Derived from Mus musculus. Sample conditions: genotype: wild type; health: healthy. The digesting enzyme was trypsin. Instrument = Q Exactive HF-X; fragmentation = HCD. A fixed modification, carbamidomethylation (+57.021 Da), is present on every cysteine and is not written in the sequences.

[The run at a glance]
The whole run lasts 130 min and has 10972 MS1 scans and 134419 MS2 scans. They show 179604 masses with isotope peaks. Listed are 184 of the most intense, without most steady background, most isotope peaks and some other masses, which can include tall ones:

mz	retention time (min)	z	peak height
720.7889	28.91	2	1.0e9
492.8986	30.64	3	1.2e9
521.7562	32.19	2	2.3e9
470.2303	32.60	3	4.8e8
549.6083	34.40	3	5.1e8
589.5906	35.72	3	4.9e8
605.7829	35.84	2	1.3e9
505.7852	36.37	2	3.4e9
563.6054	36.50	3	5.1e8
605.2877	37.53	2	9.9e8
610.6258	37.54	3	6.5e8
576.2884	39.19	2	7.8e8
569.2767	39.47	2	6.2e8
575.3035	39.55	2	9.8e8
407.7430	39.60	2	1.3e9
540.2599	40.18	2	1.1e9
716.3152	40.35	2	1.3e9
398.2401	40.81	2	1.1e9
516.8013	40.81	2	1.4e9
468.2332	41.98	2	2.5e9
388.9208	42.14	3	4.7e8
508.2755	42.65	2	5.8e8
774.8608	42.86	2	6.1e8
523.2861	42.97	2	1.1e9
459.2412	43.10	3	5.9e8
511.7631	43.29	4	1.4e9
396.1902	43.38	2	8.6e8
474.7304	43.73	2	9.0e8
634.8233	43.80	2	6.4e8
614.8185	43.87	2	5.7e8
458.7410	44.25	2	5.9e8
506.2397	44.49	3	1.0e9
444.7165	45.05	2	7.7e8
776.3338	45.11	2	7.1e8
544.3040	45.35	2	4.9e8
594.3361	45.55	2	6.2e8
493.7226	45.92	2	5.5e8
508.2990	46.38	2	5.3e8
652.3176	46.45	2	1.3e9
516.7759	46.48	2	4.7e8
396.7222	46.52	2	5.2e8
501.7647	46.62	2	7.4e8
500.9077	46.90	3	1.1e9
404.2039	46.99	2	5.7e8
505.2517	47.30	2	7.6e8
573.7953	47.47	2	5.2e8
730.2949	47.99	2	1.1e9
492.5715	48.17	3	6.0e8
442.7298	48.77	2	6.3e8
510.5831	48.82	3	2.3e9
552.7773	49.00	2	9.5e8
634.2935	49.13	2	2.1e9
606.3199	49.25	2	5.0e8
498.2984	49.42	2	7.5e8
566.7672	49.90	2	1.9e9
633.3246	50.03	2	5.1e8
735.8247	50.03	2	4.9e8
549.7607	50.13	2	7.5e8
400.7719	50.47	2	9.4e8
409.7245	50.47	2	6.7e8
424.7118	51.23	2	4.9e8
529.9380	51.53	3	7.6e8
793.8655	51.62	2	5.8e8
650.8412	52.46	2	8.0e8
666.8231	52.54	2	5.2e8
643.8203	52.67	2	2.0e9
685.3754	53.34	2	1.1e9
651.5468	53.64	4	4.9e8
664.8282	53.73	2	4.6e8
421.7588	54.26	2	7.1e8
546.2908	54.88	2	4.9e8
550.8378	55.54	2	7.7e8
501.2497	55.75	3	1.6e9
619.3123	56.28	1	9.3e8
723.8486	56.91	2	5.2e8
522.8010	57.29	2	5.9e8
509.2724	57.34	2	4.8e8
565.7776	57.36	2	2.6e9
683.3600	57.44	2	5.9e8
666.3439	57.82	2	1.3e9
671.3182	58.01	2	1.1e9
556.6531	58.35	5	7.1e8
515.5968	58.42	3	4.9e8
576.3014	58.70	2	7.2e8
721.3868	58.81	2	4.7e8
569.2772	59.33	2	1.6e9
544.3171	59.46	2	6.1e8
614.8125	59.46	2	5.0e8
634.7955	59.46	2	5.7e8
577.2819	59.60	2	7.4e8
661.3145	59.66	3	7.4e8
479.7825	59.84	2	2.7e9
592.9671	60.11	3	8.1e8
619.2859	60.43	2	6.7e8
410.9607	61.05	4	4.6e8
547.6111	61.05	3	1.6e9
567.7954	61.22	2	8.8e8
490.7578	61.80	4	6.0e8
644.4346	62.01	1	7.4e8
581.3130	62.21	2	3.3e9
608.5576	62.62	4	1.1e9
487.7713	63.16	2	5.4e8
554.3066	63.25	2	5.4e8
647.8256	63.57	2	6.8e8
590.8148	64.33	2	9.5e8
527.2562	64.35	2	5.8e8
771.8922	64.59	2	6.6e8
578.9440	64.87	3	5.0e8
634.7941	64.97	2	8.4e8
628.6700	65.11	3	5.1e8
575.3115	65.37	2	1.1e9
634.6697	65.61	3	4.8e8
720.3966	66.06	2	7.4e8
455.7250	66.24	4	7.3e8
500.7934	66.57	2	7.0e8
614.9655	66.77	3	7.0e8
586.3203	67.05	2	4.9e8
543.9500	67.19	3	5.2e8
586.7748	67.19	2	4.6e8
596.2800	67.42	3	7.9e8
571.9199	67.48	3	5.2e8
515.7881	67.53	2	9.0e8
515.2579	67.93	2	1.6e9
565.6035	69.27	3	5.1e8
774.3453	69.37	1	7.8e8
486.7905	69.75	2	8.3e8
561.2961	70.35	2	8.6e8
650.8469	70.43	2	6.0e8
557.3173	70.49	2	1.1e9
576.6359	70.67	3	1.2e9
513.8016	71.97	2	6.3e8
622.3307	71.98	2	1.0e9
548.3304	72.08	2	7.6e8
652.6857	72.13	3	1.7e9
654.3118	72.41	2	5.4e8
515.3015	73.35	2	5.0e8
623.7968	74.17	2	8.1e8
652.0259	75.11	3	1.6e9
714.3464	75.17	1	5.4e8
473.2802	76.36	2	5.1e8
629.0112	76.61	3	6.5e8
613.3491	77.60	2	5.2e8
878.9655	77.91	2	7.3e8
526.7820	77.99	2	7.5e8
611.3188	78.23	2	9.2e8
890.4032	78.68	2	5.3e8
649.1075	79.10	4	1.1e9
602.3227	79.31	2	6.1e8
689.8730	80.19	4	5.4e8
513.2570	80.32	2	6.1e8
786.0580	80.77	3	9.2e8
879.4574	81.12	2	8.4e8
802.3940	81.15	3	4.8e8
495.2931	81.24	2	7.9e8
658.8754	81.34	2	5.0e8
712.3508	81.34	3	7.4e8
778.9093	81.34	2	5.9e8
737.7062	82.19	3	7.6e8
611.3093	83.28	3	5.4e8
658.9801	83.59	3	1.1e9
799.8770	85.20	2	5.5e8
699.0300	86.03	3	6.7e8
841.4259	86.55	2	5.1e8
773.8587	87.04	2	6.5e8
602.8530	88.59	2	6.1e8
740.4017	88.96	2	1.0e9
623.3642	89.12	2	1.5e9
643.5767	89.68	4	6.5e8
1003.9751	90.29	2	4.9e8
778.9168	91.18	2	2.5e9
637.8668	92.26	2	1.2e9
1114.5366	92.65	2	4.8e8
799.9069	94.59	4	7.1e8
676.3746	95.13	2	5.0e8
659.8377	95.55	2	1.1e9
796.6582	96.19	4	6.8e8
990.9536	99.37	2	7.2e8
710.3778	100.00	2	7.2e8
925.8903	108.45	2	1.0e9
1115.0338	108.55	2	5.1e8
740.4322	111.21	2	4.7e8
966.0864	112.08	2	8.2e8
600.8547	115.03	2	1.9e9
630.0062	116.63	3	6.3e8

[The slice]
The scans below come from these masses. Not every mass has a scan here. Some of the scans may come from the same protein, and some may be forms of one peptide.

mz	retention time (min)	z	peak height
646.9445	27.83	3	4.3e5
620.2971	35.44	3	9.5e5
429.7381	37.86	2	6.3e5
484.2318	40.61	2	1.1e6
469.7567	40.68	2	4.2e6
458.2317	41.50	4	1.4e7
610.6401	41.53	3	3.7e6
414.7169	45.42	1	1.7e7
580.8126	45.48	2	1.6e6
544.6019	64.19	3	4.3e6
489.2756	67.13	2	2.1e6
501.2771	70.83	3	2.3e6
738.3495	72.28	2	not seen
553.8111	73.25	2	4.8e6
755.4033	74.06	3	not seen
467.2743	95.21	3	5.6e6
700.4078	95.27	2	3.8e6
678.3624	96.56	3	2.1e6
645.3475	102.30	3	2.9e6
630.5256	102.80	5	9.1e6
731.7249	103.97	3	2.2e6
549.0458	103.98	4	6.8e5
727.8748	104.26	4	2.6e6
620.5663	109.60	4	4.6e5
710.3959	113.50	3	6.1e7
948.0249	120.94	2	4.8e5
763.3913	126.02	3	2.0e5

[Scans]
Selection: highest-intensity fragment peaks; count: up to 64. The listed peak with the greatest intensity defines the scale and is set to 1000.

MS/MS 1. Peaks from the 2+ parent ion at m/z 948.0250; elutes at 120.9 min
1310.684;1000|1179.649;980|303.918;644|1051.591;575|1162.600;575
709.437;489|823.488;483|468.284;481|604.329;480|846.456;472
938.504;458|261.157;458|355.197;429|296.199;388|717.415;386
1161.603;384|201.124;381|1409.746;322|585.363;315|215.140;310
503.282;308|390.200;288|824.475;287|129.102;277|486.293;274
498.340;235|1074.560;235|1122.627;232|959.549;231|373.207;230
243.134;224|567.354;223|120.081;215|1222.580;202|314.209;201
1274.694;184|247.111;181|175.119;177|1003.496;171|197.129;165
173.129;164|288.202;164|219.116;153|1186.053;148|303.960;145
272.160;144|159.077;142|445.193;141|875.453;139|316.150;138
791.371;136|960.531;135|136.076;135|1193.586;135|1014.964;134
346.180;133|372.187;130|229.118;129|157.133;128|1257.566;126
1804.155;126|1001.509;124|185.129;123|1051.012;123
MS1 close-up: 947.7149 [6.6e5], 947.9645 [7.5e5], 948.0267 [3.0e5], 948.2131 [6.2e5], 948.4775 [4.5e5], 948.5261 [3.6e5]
Leading candidate: SALTLVMGALDNPNPILR
Conf.: confident, 99%
From: HEAT repeat-containing protein 5B (Heatr5b, Q8C547)
Peak identities:
| m/z | ion |
|---|---|
| 1310.684 | y12+ |
| 1179.649 | y11+ |
| 1051.591 | y9+ |
| 709.437 | y6+ |
| 823.488 | y7+ |
| 468.284 | b5-H2O+ |
| 938.504 | y8+ |
| 355.197 | b4-H2O+ |
| 296.199 | internal TLV-H2O |
| 201.124 | internal LD-CO |
| 1409.746 | y13+ |
| 585.363 | b6+ |
| 215.140 | internal LT |
| 486.293 | b5+ |
| 498.340 | y4+ |
| 1122.627 | y10+ |
| 373.207 | b4+ |
| 567.354 | b6-H2O+ |
| 314.209 | internal TLV |
| 175.119 | y1+ |
| 197.129 | internal LT-H2O |
| 288.202 | y2+ |
| 272.160 | b3+ |
| 159.077 | b2+ |
| 229.118 | internal LD |
| 157.133 | internal AL-CO |
| 185.129 | internal AL |

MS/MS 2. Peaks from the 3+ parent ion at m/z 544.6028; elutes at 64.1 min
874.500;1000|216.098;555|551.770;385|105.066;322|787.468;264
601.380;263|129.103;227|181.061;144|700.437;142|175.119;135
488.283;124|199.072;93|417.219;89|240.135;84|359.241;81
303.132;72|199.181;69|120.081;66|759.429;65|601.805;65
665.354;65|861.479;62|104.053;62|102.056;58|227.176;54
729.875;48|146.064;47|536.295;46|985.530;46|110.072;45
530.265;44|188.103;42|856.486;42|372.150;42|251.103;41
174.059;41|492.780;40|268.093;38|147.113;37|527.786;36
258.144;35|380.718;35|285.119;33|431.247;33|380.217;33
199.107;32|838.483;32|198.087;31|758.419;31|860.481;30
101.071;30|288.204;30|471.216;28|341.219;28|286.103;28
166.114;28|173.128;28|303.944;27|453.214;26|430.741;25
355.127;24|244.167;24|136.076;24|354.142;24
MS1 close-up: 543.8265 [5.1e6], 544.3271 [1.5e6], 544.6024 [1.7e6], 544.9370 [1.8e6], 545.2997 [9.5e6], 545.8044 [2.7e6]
Leading candidate: [Acetyl]-MEKVPGDMEIERR
Conf.: confident, 99%
From: Cytoglobin (Cygb, Q9CX80)
Peak identities:
| m/z | ion |
|---|---|
| 216.098 | b3++ |
| 551.770 | y9++ |
| 175.119 | y1+ |
| 417.219 | y6++ |
| 665.354 | y11++ |
| 104.053 | immonium M |
| 102.056 | immonium E |
| 729.875 | y12++ |
| 146.064 | a1+ |
| 530.265 | b4+ |
| 174.059 | b1+ |
| 166.114 | y2++ |
Apparently also in the isolation window: SQSSVLEAIR, 2+, precursor 545.30. Ions: y2+ 288.204, b3+ 303.132, y3+ 359.241, y4+ 488.283, y6+ 700.437, y7+ 787.468, y8+ 874.500

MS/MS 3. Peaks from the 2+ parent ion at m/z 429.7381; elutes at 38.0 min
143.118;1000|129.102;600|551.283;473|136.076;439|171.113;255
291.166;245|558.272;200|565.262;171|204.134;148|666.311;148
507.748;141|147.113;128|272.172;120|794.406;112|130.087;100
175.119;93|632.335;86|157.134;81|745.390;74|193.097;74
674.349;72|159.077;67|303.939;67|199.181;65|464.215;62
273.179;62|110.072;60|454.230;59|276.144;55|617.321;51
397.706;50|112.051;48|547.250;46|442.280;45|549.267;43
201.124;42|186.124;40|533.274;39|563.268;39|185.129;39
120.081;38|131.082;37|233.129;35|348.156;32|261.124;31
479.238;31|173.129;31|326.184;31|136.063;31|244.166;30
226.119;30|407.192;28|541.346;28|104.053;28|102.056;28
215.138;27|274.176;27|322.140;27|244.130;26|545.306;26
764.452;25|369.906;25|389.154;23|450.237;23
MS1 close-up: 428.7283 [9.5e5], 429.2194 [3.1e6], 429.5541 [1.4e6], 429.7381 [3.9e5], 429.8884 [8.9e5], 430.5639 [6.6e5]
Leading candidate: LAEEQLR
Conf.: tentative, 45%
Other possibilities: LALEQER (doubtful, 10%); ALEELQR (doubtful, 5%)
Peak identities (best match):
| m/z | ion |
|---|---|
| 175.119 | y1+ |
| 157.134 | a2+ |
| 745.390 | y6+ |
| 674.349 | y5+ |
| 185.129 | b2+ |
| 102.056 | immonium E |
| 545.306 | y4+ |
Apparently also in the isolation window: AVTGYKDPYSGK, 3+, precursor 429.22. Ions: y1+ 147.113, b2+ 171.113, y2+ 204.134, y3+ 291.166, y4+ 454.230, y5+ 551.283, y6+ 666.311, y7+ 794.406

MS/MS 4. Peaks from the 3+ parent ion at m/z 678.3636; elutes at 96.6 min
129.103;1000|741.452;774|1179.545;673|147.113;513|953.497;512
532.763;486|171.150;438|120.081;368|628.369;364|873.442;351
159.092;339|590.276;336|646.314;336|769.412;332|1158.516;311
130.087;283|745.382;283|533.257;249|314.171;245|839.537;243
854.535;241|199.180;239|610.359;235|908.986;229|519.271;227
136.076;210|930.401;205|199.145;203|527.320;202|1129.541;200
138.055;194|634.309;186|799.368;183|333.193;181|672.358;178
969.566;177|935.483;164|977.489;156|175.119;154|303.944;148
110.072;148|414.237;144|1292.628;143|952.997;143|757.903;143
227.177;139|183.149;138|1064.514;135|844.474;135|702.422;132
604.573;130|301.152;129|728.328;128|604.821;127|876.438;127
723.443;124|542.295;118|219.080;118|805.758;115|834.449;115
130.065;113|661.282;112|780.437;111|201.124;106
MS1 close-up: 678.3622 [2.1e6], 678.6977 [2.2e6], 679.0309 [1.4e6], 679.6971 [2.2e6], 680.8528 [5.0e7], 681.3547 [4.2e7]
Leading candidate: KGDILTLLN[Deamidated]STNKDWWK
Conf.: confident, 99%
From: Spectrin alpha chain, non-erythrocytic 1 (Sptan1, P16546)
Peak identities:
| m/z | ion |
|---|---|
| 129.103 | y1-H2O+ |
| 741.452 | b7+ |
| 1179.545 | y9+ |
| 147.113 | y1+ |
| 532.763 | y8++ |
| 628.369 | b6+ |
| 159.092 | immonium W |
| 590.276 | y9++ |
| 130.087 | y1-NH3+ |
| 854.535 | b8+ |
| 199.180 | internal IL-CO |
| 610.359 | b6-H2O+ |
| 519.271 | y3+ |
| 527.320 | b5+ |
| 333.193 | y2+ |
| 672.358 | precursor-H2O+++ |
| 969.566 | b9+ |
| 935.483 | b16-NH3++ |
| 977.489 | y7+ |
| 414.237 | b4+ |
| 1292.628 | y10+ |
| 952.997 | y16++ |
| 757.903 | b14++ |
| 227.177 | internal IL |
| 1064.514 | y8+ |
| 301.152 | b3+ |
| 876.438 | y6+ |
| 723.443 | b7-H2O+ |

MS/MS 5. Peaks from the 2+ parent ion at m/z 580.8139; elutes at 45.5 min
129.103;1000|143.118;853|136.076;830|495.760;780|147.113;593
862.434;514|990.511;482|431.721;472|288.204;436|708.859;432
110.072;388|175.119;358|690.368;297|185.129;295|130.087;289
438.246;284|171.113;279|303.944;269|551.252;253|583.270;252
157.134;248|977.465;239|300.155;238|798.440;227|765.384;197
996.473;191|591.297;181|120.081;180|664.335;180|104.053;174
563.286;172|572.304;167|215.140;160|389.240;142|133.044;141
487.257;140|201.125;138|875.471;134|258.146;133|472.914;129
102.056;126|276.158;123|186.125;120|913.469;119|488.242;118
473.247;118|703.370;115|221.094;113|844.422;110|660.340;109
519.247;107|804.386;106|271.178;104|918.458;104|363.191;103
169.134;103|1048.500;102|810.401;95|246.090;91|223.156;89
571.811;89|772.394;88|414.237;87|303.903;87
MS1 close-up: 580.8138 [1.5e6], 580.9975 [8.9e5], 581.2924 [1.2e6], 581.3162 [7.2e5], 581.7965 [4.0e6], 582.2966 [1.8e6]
Leading candidate: GLN[Deamidated]GKVSDLEK
Conf.: confident, 99%
From: Spectrin alpha chain, non-erythrocytic 1 (Sptan1, P16546)
Peak identities:
| m/z | ion |
|---|---|
| 129.103 | y1-H2O+ |
| 143.118 | a2+ |
| 495.760 | y9++ |
| 147.113 | y1+ |
| 990.511 | y9+ |
| 690.368 | y6+ |
| 130.087 | y1-NH3+ |
| 438.246 | y8++ |
| 171.113 | b2+ |
| 591.297 | y5+ |
| 572.304 | precursor-NH3++ |
| 389.240 | y3+ |
| 258.146 | a3+ |
| 102.056 | immonium E |
| 276.158 | y2+ |
| 571.811 | precursor-H2O++ |
| 414.237 | internal LN[Deamidated]GK |

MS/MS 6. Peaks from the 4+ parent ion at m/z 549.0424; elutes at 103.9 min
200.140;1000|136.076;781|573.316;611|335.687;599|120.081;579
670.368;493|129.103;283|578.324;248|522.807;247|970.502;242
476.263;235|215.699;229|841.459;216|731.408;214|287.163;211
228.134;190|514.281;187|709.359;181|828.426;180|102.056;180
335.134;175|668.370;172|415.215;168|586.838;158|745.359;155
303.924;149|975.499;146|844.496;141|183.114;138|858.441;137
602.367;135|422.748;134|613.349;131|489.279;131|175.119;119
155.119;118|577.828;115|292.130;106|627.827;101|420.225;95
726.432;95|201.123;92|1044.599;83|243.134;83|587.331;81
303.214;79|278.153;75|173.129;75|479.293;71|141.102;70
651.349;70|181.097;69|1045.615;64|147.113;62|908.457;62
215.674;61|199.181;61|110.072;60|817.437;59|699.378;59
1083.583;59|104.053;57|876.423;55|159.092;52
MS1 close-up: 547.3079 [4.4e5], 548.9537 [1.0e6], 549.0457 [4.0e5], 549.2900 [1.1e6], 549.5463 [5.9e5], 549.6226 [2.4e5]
Leading candidate: MKQVEELYQSLLELGEKR
Conf.: fairly confident, 90%
From: Spectrin alpha chain, non-erythrocytic 1 (Sptan1, P16546)
Peak identities:
| m/z | ion |
|---|---|
| 136.076 | immonium Y |
| 578.324 | y10-NH3++ |
| 522.807 | y9++ |
| 731.408 | y6+ |
| 102.056 | immonium E |
| 668.370 | y11++ |
| 586.838 | y10++ |
| 745.359 | b6+ |
| 844.496 | y7+ |
| 858.441 | b7+ |
| 602.367 | y5+ |
| 422.748 | y7++ |
| 489.279 | y4+ |
| 175.119 | y1+ |
| 577.828 | y10-H2O++ |
| 1044.599 | y9+ |
| 303.214 | y2+ |
| 479.293 | y8++ |
| 104.053 | immonium M |
Apparently also in the isolation window: VKWGDIEFPPPFGR, 3+, precursor 548.96. Ions: y4+ 476.263, y5+ 573.316, y6+ 670.368, y7+ 817.437, b7+ 828.426, b8+ 975.499

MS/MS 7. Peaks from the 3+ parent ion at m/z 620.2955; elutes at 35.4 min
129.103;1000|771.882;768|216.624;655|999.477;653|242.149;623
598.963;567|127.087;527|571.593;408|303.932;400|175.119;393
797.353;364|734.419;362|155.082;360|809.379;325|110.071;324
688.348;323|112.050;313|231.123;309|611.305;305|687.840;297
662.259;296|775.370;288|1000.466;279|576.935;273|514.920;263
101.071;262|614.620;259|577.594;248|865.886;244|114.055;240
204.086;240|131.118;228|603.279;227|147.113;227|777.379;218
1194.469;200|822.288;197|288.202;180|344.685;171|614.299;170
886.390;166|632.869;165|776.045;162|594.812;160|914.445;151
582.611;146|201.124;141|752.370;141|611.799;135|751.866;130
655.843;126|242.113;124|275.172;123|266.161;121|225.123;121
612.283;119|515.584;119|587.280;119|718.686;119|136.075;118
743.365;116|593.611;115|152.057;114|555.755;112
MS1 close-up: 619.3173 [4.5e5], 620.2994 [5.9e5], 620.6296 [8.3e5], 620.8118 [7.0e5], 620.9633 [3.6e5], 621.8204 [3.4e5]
Leading candidate: KHTGIKPFQCPDCDR
Conf.: fairly confident, 90%
From: Krueppel-like factor 3 (Klf3, Q60980)
Peak identities:
| m/z | ion |
|---|---|
| 175.119 | y1+ |
| 797.353 | y13++ |
| 110.071 | immonium H |
| 662.259 | y5+ |
| 101.071 | immonium Q |
| 614.620 | precursor-NH3+++ |
| 577.594 | y14+++ |
| 865.886 | y14++ |
| 1194.469 | y9+ |
| 822.288 | y6+ |
| 614.299 | precursor-H2O+++ |
| 266.161 | b2+ |

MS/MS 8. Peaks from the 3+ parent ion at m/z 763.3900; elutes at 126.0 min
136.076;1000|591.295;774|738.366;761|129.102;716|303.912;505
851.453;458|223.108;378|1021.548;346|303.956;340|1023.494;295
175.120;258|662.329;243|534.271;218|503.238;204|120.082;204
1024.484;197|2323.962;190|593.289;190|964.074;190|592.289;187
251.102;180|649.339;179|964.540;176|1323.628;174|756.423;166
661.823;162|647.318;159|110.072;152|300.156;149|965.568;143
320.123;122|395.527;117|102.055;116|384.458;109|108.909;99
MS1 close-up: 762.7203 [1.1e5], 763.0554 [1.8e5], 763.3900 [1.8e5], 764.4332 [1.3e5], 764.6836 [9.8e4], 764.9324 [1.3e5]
Leading candidate: HQGVNITDTGLEGLLFGMLDR selected as M+2
Conf.: fairly confident, 85%
From: HEAT repeat-containing protein 5B (Heatr5b, Q8C547)
Peak identities:
| m/z | ion |
|---|---|
| 591.295 | y5+ |
| 738.366 | y6+ |
| 851.453 | y7+ |
| 1021.548 | y9+ |
| 1023.494 | b10+ |
| 175.120 | y1+ |
| 662.329 | b13++ iso1 |
| 534.271 | y4+ |
| 503.238 | b10-H2O++ |
| 120.082 | immonium F |
| 649.339 | b6+ |
| 964.540 | y8+ |
| 661.823 | b13++ |
| 110.072 | immonium H |
| 300.156 | internal GLE |
| 102.055 | immonium E |

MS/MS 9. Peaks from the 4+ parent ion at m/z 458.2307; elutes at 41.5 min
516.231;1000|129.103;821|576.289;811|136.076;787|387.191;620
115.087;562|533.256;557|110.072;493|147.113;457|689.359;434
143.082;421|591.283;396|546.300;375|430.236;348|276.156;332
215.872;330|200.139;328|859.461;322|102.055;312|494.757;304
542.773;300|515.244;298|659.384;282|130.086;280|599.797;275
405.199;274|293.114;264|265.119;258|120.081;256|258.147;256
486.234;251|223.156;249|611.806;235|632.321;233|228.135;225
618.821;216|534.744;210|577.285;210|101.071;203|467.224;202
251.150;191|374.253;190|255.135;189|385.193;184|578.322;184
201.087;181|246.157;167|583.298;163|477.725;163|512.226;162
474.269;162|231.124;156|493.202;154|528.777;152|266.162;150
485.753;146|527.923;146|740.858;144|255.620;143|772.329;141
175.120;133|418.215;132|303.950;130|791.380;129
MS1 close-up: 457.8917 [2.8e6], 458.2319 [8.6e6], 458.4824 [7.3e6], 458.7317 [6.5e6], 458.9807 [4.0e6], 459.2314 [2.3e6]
Leading candidate: KHEDFDKAINVQEEK
Conf.: confident, 99%
From: Spectrin alpha chain, non-erythrocytic 1 (Sptan1, P16546)
Peak identities:
| m/z | ion |
|---|---|
| 516.231 | y4-NH3+ |
| 129.103 | y1-H2O+ |
| 387.191 | y3-H2O+ |
| 533.256 | y4+ |
| 110.072 | immonium H |
| 147.113 | y1+ |
| 591.283 | b10-NH3++ |
| 430.236 | y7++ |
| 276.156 | y2+ |
| 200.139 | internal KA |
| 859.461 | y7+ |
| 102.055 | immonium E |
| 542.773 | b9++ |
| 515.244 | y4-H2O+ |
| 130.086 | y1-NH3+ |
| 599.797 | b10++ |
| 405.199 | y3+ |
| 120.081 | immonium F |
| 258.147 | y2-H2O+ |
| 486.234 | b8++ |
| 632.321 | y5+ |
| 228.135 | internal IN |
| 101.071 | immonium Q |
| 477.725 | b8-NH3++ |
| 493.202 | b4-NH3+ |
| 266.162 | b2+ |
| 255.620 | b4++ |
| 772.329 | b6+ |

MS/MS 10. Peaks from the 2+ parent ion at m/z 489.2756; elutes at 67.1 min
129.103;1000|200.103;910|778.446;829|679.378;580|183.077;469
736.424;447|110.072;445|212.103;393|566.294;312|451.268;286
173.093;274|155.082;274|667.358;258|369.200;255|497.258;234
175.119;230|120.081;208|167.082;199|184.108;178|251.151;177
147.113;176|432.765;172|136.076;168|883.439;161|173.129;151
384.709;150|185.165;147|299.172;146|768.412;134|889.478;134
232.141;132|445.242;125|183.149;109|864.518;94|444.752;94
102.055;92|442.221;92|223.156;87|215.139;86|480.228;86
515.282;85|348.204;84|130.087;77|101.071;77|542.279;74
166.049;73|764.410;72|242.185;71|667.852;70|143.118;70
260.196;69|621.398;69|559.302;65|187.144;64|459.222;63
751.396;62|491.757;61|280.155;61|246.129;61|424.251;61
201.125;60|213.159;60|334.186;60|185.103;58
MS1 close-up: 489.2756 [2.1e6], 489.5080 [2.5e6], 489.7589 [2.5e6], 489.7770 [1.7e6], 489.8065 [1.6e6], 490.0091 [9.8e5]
Leading candidate: AQVLDLYR
Conf.: confident, 99%
From: LYR motif-containing protein 4 (Lyrm4, Q8K215)
Peak identities:
| m/z | ion |
|---|---|
| 200.103 | b2+ |
| 778.446 | y6+ |
| 679.378 | y5+ |
| 183.077 | b2-NH3+ |
| 566.294 | y4+ |
| 451.268 | y3+ |
| 175.119 | y1+ |
| 136.076 | immonium Y |
| 299.172 | b3+ |
| 889.478 | y7-NH3+ |
| 445.242 | y7-NH3++ |
| 444.752 | y7-H2O++ |
| 101.071 | immonium Q |
Apparently also in the isolation window: EAPNPIHLTVDTGLQHGR, 4+, precursor 489.51. Ions: y2+ 232.141, y3+ 369.200, y4+ 497.258, y7+ 768.412, y8+ 883.439

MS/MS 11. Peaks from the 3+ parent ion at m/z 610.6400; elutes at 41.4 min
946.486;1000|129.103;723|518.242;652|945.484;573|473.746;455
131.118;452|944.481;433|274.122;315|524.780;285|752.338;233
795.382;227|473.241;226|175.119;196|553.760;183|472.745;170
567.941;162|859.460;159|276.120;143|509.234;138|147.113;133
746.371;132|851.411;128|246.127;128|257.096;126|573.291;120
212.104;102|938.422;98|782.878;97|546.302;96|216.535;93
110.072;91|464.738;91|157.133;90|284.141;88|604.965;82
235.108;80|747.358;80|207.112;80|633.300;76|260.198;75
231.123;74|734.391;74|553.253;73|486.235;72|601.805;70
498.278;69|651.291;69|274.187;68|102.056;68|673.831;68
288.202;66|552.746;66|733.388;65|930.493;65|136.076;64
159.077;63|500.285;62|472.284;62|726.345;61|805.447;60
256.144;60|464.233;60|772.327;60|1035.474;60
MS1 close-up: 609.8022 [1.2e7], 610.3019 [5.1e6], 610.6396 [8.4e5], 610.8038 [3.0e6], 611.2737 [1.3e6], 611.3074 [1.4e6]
Same neutral mass as scan 9, at another charge and at about the same time. Shared peaks include scan 9's b6+, b8++, y1+ and y7+.
Leading candidate: KHEDFDKAINVQEEK
Conf.: fairly confident, 90%
From: Spectrin alpha chain, non-erythrocytic 1 (Sptan1, P16546)
Peak identities:
| m/z | ion |
|---|---|
| 129.103 | y1-H2O+ |
| 567.941 | y14+++ |
| 859.460 | y7+ |
| 147.113 | y1+ |
| 746.371 | y6+ |
| 851.411 | y14++ |
| 782.878 | y13++ |
| 110.072 | immonium H |
| 604.965 | precursor-NH3+++ |
| 486.235 | b8++ |
| 102.056 | immonium E |
| 930.493 | y8+ |
| 772.327 | b6+ |

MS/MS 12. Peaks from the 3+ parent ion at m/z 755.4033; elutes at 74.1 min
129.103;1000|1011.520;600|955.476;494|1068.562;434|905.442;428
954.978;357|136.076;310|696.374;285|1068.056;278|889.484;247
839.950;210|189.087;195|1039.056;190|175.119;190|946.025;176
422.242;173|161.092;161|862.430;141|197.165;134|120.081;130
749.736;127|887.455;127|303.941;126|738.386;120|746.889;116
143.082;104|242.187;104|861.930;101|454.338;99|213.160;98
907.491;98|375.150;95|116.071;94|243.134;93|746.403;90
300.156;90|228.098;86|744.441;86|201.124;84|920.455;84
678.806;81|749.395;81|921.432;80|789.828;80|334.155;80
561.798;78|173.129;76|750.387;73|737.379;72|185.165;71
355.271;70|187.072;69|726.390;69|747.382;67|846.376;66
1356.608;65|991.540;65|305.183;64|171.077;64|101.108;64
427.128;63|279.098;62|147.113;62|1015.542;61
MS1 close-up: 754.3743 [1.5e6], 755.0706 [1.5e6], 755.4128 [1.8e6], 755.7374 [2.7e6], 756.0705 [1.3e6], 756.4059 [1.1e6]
Leading candidate: unassigned

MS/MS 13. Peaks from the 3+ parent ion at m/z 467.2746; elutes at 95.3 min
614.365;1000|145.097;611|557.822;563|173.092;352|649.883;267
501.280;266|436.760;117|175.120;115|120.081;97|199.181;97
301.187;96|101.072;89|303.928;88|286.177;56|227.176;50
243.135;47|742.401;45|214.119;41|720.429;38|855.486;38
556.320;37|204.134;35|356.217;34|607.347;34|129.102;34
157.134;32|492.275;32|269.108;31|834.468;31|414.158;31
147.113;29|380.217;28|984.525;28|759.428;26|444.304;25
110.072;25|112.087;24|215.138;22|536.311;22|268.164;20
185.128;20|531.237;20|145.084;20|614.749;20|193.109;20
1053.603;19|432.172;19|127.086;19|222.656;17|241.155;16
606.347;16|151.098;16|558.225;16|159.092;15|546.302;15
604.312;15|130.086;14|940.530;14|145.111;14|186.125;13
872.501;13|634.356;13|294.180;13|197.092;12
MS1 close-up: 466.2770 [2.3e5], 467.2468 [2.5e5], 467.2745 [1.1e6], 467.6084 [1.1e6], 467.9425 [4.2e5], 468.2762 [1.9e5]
Leading candidate: TALLELWELRR
Conf.: confident, 99%
From: Spectrin alpha chain, non-erythrocytic 1 (Sptan1, P16546)
Peak identities:
| m/z | ion |
|---|---|
| 614.365 | y9++ |
| 145.097 | a2+ |
| 557.822 | y8++ |
| 173.092 | b2+ |
| 649.883 | y10++ |
| 501.280 | y7++ |
| 436.760 | y6++ |
| 175.120 | y1+ |
| 199.181 | internal LL-CO |
| 286.177 | b3+ |
| 227.176 | internal LL |
| 243.135 | internal LE |
| 742.401 | y5-NH3+ |
| 855.486 | y6-NH3+ |
| 556.320 | y4-NH3+ |
| 356.217 | internal LLE |
| 157.134 | internal AL-CO |
| 492.275 | y7-H2O++ |
| 380.217 | y5++ |
| 984.525 | y7-NH3+ |
| 759.428 | y5+ |
| 444.304 | y3+ |
| 112.087 | immonium R-NH3 |
| 215.138 | internal LE-CO |
| 268.164 | b3-H2O+ |
| 185.128 | internal AL |
| 222.656 | y3++ |
| 159.092 | immonium W |
Apparently also in the isolation window: VNLAELFK, 2+, precursor 467.27. Ions: y1+ 147.113, b2+ 214.119, y2+ 294.180, y4+ 536.311, y5+ 607.347, y6+ 720.429, y7+ 834.468

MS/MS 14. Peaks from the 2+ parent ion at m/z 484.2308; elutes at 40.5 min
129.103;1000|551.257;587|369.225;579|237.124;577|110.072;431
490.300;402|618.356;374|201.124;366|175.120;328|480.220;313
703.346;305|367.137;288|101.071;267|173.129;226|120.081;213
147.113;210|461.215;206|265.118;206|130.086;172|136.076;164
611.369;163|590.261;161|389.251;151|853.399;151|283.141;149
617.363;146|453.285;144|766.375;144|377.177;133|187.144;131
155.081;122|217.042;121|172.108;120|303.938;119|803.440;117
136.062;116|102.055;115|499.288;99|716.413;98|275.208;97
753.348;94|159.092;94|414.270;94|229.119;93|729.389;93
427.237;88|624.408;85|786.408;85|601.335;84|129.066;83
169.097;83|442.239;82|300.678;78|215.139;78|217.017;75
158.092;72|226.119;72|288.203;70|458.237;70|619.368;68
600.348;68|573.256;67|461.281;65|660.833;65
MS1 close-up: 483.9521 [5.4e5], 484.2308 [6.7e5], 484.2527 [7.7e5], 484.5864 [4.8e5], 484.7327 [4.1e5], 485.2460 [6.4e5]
Leading candidate: TYLEGPCK
Conf.: confident, 99%
From: H-2 class I histocompatibility antigen, TLA(B) alpha chain (H2-T3, P14432)
Peak identities:
| m/z | ion |
|---|---|
| 129.103 | y1-H2O+ |
| 237.124 | a2+ |
| 703.346 | y6+ |
| 147.113 | y1+ |
| 461.215 | y4+ |
| 265.118 | b2+ |
| 130.086 | y1-NH3+ |
| 136.076 | immonium Y |
| 590.261 | y5+ |
| 102.055 | immonium E |
Apparently also in the isolation window: DNHLAPGQQTTLR, 3+, precursor 484.25. Ions: y1+ 175.120, y2+ 288.203, b3+ 367.137, y3+ 389.251, b4+ 480.220, y4+ 490.300, b5+ 551.257, y5+ 618.356, y7+ 803.440

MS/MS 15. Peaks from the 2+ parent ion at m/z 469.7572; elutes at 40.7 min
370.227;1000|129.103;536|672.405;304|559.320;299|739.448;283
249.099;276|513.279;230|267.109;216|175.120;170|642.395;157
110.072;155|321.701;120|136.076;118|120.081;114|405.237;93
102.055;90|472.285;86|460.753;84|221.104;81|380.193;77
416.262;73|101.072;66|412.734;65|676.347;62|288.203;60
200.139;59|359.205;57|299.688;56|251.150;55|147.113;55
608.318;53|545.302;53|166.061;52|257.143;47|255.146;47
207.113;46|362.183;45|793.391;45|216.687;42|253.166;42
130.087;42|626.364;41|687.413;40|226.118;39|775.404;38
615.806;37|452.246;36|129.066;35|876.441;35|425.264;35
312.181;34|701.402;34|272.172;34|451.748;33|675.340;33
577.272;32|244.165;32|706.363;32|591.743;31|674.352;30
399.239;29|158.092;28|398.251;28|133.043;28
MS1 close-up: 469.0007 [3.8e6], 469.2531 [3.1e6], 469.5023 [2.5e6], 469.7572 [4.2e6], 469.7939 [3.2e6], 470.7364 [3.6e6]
Leading candidate: EHLSLSPR
Conf.: confident, 99%
From: a variant or close relative of H-2 class I histocompatibility antigen, TLA(B) alpha chain (H2-T3, P14432)
Peak identities:
| m/z | ion |
|---|---|
| 672.405 | y6+ |
| 559.320 | y5+ |
| 249.099 | b2-H2O+ |
| 267.109 | b2+ |
| 175.120 | y1+ |
| 110.072 | immonium H |
| 405.237 | y7++ |
| 102.055 | a1+ |
| 472.285 | y4+ |
| 460.753 | precursor-H2O++ |
| 380.193 | b3+ |
| 359.205 | y3+ |
| 255.146 | y2-NH3+ |
| 362.183 | b3-H2O+ |
| 272.172 | y2+ |
| 158.092 | y1-NH3+ |
Apparently also in the isolation window: LRQDLQDKTTEEQLR, 4+, precursor 469.00. Ions: y2+ 288.203, b3+ 398.251, y3+ 416.262, b4+ 513.279, y4+ 545.302, b5+ 626.364, y5+ 674.352, y7+ 876.441

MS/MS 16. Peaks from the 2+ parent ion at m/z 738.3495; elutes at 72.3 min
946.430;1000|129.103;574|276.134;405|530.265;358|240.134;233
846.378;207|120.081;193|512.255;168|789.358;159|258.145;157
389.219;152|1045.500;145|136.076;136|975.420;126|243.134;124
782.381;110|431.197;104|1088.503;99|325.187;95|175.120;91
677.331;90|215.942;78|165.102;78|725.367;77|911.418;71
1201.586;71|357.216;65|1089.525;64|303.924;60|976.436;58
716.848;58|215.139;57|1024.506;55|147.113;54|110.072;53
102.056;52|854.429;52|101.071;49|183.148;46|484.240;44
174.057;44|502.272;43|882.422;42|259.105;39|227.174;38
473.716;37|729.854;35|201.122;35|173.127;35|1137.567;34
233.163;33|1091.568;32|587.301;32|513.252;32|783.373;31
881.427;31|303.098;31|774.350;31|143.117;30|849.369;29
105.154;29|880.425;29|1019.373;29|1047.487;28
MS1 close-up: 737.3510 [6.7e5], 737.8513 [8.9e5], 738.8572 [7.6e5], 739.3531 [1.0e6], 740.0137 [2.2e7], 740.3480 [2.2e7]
Compared with scan 2, the neutral mass is about 156.10 Da lighter. Shared peaks include that scan's b1+, b4+ and y1+. Shifted by that mass, divided by the ion's charge: scan 2's y9++ to 473.716 (y8++ here), y11++ to 587.301 (y10++ here).
Leading candidate: [Acetyl]-MEKVPGDMEIER
Conf.: confident, 99%
From: Cytoglobin (Cygb, Q9CX80)
Peak identities:
| m/z | ion |
|---|---|
| 946.430 | y8+ |
| 530.265 | b4+ |
| 512.255 | b4-H2O+ |
| 1045.500 | y9+ |
| 431.197 | b3+ |
| 175.120 | y1+ |
| 677.331 | y5+ |
| 357.216 | internal EKV |
| 102.056 | immonium E |
| 174.057 | b1+ |
| 502.272 | a4+ |
| 473.716 | y8++ |
| 587.301 | y10++ |
| 303.098 | b2+ |
| 774.350 | y6-H2O+ |
| 849.369 | y7+ |

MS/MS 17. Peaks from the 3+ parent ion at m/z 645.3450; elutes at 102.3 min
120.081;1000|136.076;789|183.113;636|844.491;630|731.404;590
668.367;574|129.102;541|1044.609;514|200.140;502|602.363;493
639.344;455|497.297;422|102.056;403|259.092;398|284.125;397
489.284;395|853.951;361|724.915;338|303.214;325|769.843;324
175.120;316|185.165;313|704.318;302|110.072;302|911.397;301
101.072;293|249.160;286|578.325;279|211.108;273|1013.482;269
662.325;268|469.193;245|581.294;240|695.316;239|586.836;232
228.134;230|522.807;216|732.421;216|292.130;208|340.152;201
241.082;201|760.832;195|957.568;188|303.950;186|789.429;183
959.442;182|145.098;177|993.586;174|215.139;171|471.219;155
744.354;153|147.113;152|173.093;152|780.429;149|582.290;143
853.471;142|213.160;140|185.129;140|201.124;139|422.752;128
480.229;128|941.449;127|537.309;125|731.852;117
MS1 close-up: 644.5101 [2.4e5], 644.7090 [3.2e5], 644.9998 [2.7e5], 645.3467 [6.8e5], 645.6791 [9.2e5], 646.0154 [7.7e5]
Against scan 6, this peptide measures about 259.13 Da lighter. Shared peaks include scan 6's y5+, y6+, y7+, y7++, y9+, y9++, y10++ and y11++.
Leading candidate: QVEELYQSLLELGEKR
Conf.: confident, 99%
From: Spectrin alpha chain, non-erythrocytic 1 (Sptan1, P16546)
Peak identities:
| m/z | ion |
|---|---|
| 136.076 | immonium Y |
| 183.113 | internal SL-H2O |
| 844.491 | y7+ |
| 731.404 | y6+ |
| 668.367 | y11++ |
| 1044.609 | y9+ |
| 200.140 | a2+ |
| 602.363 | y5+ |
| 639.344 | precursor-H2O+++ |
| 102.056 | immonium E |
| 259.092 | internal EE |
| 489.284 | y4+ |
| 853.951 | y14++ |
| 724.915 | y12++ |
| 303.214 | y2+ |
| 175.120 | y1+ |
| 101.072 | a1+ |
| 578.325 | y10-NH3++ |
| 211.108 | b2-NH3+ |
| 469.193 | b4-NH3+ |
| 581.294 | b5-H2O+ |
| 586.836 | y10++ |
| 228.134 | b2+ |
| 522.807 | y9++ |
| 292.130 | internal YQ |
| 340.152 | b3-NH3+ |
| 241.082 | internal EE-H2O |
| 957.568 | y8+ |
| 789.429 | y13++ |
| 959.442 | b8-H2O+ |
| 744.354 | b6-H2O+ |
| 780.429 | y13-H2O++ |
| 201.124 | internal SL |
| 422.752 | y7++ |

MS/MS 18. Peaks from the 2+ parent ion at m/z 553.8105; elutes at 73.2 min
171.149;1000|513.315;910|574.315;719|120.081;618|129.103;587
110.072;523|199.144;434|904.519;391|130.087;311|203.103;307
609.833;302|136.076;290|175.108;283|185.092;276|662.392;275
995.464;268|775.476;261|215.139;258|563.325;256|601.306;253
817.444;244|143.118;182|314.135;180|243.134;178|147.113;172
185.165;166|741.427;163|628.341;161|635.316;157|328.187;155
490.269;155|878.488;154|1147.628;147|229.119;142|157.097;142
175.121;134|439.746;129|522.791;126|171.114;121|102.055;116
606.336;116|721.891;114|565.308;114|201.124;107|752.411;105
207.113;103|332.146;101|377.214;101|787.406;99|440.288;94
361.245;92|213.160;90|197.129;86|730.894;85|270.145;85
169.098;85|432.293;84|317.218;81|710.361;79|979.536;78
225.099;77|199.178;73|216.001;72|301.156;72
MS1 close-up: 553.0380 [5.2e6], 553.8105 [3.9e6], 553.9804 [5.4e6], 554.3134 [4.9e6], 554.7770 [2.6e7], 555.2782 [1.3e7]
Leading candidate: TTELVMATLK
Conf.: confident, 99%
From: Ubiquinol-cytochrome-c reductase complex assembly factor 3 (Uqcc3, Q8K2T4)
Peak identities:
| m/z | ion |
|---|---|
| 129.103 | y1-H2O+ |
| 904.519 | y8+ |
| 130.087 | y1-NH3+ |
| 203.103 | b2+ |
| 175.108 | a2+ |
| 185.092 | b2-H2O+ |
| 662.392 | y6+ |
| 775.476 | y7+ |
| 563.325 | y5+ |
| 314.135 | b3-H2O+ |
| 147.113 | y1+ |
| 102.055 | immonium E |
| 332.146 | b3+ |
| 361.245 | y3+ |
Apparently also in the isolation window: VVEIAPATHLDPQLR, 3+, precursor 553.65. Ions: y1+ 175.121, b2+ 199.144, b3+ 328.187, y4+ 513.315, y5+ 628.341, y6+ 741.427, y7+ 878.488, y8+ 979.536, y10+ 1147.628

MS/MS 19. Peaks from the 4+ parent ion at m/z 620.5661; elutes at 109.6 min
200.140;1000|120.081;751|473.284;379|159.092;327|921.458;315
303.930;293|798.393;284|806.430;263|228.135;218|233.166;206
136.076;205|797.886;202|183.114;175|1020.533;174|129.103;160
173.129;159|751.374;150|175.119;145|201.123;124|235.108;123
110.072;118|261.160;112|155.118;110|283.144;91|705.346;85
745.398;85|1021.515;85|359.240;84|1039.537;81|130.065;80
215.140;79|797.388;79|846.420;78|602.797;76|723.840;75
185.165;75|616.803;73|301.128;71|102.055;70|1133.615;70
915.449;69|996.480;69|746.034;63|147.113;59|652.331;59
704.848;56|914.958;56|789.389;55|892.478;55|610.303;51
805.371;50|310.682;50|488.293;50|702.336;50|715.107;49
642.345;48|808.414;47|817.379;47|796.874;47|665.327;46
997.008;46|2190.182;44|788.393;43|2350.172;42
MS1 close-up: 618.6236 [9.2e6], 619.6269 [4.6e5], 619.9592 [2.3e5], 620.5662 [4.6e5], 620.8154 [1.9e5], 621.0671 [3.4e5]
Leading candidate: NIFIYHEDGKEIVDWFNALR
Conf.: confident, 99%
From: ArfGAP with dual PH domains 1 (Adap1, E9PY16)
Peak identities:
| m/z | ion |
|---|---|
| 200.140 | a2+ |
| 120.081 | immonium F |
| 473.284 | y4+ |
| 159.092 | immonium W |
| 921.458 | y7+ |
| 806.430 | y6+ |
| 228.135 | b2+ |
| 233.166 | internal IF-CO |
| 136.076 | immonium Y |
| 1020.533 | y8+ |
| 751.374 | y18+++ |
| 175.119 | y1+ |
| 110.072 | immonium H |
| 261.160 | internal IF |
| 359.240 | y3+ |
| 846.420 | y14++ |
| 301.128 | internal YH |
| 102.055 | immonium E |
| 1133.615 | y9+ |
| 996.480 | y16++ |
| 914.958 | y15++ |
| 789.389 | y6-NH3+ |
| 610.303 | y15+++ |
| 310.682 | y5++ |
| 488.293 | b4+ |
| 788.393 | b6+ |

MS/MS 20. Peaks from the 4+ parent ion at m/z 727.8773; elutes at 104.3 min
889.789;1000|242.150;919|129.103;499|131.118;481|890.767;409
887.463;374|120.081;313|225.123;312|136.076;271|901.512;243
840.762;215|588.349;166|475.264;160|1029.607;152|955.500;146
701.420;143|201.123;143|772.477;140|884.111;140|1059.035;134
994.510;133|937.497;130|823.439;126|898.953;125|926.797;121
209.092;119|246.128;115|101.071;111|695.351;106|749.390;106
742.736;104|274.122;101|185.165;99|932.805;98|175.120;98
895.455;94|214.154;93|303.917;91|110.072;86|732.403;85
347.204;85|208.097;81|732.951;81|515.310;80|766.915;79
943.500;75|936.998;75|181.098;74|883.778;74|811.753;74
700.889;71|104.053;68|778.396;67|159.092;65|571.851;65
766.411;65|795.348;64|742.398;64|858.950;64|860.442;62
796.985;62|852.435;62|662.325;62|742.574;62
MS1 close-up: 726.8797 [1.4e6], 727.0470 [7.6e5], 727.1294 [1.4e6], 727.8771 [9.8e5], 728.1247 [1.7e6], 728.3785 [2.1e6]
Leading candidate: LQFSTSKEDVGANMEEIKEALIQATR
Conf.: confident, 99%
From: Cadherin-related family member 2 (Cdhr2, E9Q7P9)
Peak identities:
| m/z | ion |
|---|---|
| 889.789 | y24+++ |
| 242.150 | b2+ |
| 887.463 | y16++ |
| 120.081 | immonium F |
| 225.123 | b2-NH3+ |
| 901.512 | y8+ |
| 840.762 | y23+++ |
| 588.349 | y5+ |
| 475.264 | y4+ |
| 1029.607 | y9+ |
| 772.477 | y7+ |
| 1059.035 | y19++ |
| 994.510 | y18++ |
| 937.497 | y17++ iso1 |
| 823.439 | y14++ |
| 101.071 | immonium Q |
| 175.120 | y1+ |
| 214.154 | a2+ |
| 347.204 | y3+ |
| 515.310 | y9++ |
| 766.915 | y13++ iso1 |
| 936.998 | y17++ |
| 811.753 | y22+++ |
| 700.889 | y12++ |
| 104.053 | immonium M |
| 571.851 | y10++ |
| 766.411 | y13++ |
| 858.950 | y15++ |

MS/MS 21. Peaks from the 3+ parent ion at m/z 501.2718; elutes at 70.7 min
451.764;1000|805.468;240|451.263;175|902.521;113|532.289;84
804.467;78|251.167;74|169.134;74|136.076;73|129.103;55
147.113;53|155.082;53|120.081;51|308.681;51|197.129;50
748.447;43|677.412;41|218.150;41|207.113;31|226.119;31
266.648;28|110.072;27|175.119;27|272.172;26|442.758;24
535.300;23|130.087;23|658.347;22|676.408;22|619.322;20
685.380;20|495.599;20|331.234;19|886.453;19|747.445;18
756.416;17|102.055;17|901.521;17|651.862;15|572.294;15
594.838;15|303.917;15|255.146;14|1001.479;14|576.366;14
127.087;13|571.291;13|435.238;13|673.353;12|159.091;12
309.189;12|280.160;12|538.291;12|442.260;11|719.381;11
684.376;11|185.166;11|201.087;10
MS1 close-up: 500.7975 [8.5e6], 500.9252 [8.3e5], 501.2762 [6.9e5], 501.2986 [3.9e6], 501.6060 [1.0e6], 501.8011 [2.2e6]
Leading candidate: RFWPAIDDGLRR
Conf.: fairly confident, 90%
From: 5'-3' exonuclease PLD3 (Pld3, O35405)
Peak identities:
| m/z | ion |
|---|---|
| 251.167 | y4++ |
| 120.081 | immonium F |
| 308.681 | y5++ |
| 175.119 | y1+ |
| 658.347 | b5+ |
| 495.599 | precursor-NH3+++ |
| 886.453 | b7+ |
| 1001.479 | b8+ |
| 673.353 | y11++ |
| 159.091 | immonium W |
Apparently also in the isolation window: VPGATMLLAK, 2+, precursor 500.80. Ions: y1+ 147.113, b2+ 197.129, y2+ 218.150, y3+ 331.234, y6+ 676.408, y7+ 747.445, y8+ 804.467, y9+ 901.521

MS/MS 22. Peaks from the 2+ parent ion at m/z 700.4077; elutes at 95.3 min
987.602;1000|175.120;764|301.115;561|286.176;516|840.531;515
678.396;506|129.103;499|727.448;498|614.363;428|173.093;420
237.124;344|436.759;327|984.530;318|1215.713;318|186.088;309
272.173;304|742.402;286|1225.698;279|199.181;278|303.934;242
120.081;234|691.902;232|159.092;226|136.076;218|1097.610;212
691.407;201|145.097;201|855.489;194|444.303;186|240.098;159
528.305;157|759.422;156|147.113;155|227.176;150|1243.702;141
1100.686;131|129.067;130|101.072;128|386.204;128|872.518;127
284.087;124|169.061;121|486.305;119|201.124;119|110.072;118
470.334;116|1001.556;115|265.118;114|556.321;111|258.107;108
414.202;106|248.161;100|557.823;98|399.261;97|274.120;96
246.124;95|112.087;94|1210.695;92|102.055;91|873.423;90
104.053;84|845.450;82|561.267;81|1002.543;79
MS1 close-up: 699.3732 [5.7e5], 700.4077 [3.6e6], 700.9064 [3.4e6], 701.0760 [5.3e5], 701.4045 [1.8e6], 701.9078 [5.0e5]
Same neutral mass as scan 13, at another charge and at about the same time. Recurring here: scan 13's b2+, b3+, y1+, y3+, y5+, y6++, y8++ and y9++.
Leading candidate: TALLELWELRR
Conf.: confident, 99%
From: Spectrin alpha chain, non-erythrocytic 1 (Sptan1, P16546)
Peak identities:
| m/z | ion |
|---|---|
| 175.120 | y1+ |
| 286.176 | b3+ |
| 614.363 | y9++ |
| 173.093 | b2+ |
| 436.759 | y6++ |
| 984.530 | y7-NH3+ |
| 742.402 | y5-NH3+ |
| 1225.698 | b10+ |
| 691.902 | precursor-NH3++ |
| 159.092 | immonium W |
| 1097.610 | y8-NH3+ |
| 691.407 | precursor-H2O++ |
| 145.097 | a2+ |
| 855.489 | y6-NH3+ |
| 444.303 | y3+ |
| 528.305 | b5+ |
| 759.422 | y5+ |
| 872.518 | y6+ |
| 1001.556 | y7+ |
| 556.321 | y4-NH3+ |
| 557.823 | y8++ |
| 399.261 | b4+ |
| 112.087 | immonium R-NH3 |
| 1210.695 | y9-NH3+ |
| 102.055 | immonium E |
Apparently also in the isolation window: GQDIFIIQTIPR, 2+, precursor 700.90. Ions: b2+ 186.088, y2+ 272.173, b3+ 301.115, b4+ 414.202, y4+ 486.305, b5+ 561.267, y6+ 727.448, y7+ 840.531, y8+ 987.602, y9+ 1100.686, y10+ 1215.713

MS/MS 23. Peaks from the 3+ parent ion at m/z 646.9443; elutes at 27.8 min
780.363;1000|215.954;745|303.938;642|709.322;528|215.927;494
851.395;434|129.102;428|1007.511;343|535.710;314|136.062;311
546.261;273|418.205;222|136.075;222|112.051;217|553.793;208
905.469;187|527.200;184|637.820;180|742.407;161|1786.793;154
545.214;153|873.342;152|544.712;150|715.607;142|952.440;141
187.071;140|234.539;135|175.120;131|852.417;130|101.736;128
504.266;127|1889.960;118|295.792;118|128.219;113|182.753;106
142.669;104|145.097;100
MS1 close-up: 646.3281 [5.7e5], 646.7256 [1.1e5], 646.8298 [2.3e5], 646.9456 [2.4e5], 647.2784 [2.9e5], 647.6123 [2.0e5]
Leading candidate: KNNGGN[Deamidated]GDDNTAAYQNER
Conf.: tentative, 40%
Other possibilities: KNN[Deamidated]GGNGDDNTAAYQNER (tentative, 40%); KN[Deamidated]NGGNGDDNTAAYQNER (doubtful, 5%)
From: H-2 class I histocompatibility antigen, TLA(B) alpha chain (H2-T3, P14432)
Peak identities (best match):
| m/z | ion |
|---|---|
| 780.363 | y6+ |
| 709.322 | y5+ |
| 851.395 | y7+ |
| 535.710 | b11-H2O++ |
| 546.261 | y4+ |
| 418.205 | y3+ |
| 136.075 | immonium Y |
| 545.214 | b11++ iso1 |
| 873.342 | b9+ |
| 544.712 | b11++ |
| 952.440 | y8+ |
| 175.120 | y1+ |

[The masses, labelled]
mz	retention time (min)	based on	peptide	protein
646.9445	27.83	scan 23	KNNGGN[Deamidated]GDDNTAAYQNER (uncertain)	H2-T3
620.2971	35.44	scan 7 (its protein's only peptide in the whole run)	KHTGIKPFQCPDCDR	Klf3 (rests on one peptide)
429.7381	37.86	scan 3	LAEEQLR (only a guess)	-
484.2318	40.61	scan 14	TYLEGPCK	H2-T3
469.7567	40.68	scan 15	EHLSLSPR	a variant or close relative of H2-T3
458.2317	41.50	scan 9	KHEDFDKAINVQEEK	Sptan1
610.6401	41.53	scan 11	KHEDFDKAINVQEEK	Sptan1
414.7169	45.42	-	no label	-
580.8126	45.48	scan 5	GLN[Deamidated]GKVSDLEK	Sptan1
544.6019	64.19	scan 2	[Acetyl]-MEKVPGDMEIERR	Cygb
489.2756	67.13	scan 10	AQVLDLYR	Lyrm4
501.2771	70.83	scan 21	RFWPAIDDGLRR	Pld3
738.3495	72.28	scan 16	[Acetyl]-MEKVPGDMEIER	Cygb
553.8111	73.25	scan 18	TTELVMATLK	Uqcc3
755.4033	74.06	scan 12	no label	-
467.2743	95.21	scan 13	TALLELWELRR	Sptan1
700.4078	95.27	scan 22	TALLELWELRR	Sptan1
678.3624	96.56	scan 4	KGDILTLLN[Deamidated]STNKDWWK	Sptan1
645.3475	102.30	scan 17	QVEELYQSLLELGEKR	Sptan1
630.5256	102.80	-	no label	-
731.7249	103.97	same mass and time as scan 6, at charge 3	MKQVEELYQSLLELGEKR	Sptan1
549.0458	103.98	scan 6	MKQVEELYQSLLELGEKR	Sptan1
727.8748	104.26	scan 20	LQFSTSKEDVGANMEEIKEALIQATR	Cdhr2
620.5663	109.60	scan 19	NIFIYHEDGKEIVDWFNALR	Adap1
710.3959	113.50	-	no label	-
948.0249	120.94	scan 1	SALTLVMGALDNPNPILR	Heatr5b
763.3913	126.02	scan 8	HQGVNITDTGLEGLLFGMLDR selected as M+2	Heatr5b

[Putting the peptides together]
- Scans 1 and 8: 2 peptides of HEAT repeat-containing protein 5B (Heatr5b, Q8C547). These scans cover residues 852-869 and 1139-1159 of its 2070 residues.
- Scans 2 and 16: 2 peptides of Cytoglobin (Cygb, Q9CX80). These scans cover residues 1-13 of its 190 residues.
- Scans 4, 5, 6, 9, 11, 13, 17 and 22: 6 peptides of Spectrin alpha chain, non-erythrocytic 1 (Sptan1, P16546). These scans cover residues 450-460, 990-1006, 1066-1083, 1486-1500 and 1953-1963 of its 2472 residues.
- Scans 14, 15 and 23: 3 peptides of H-2 class I histocompatibility antigen, TLA(B) alpha chain (H2-T3, P14432) or of its close relatives.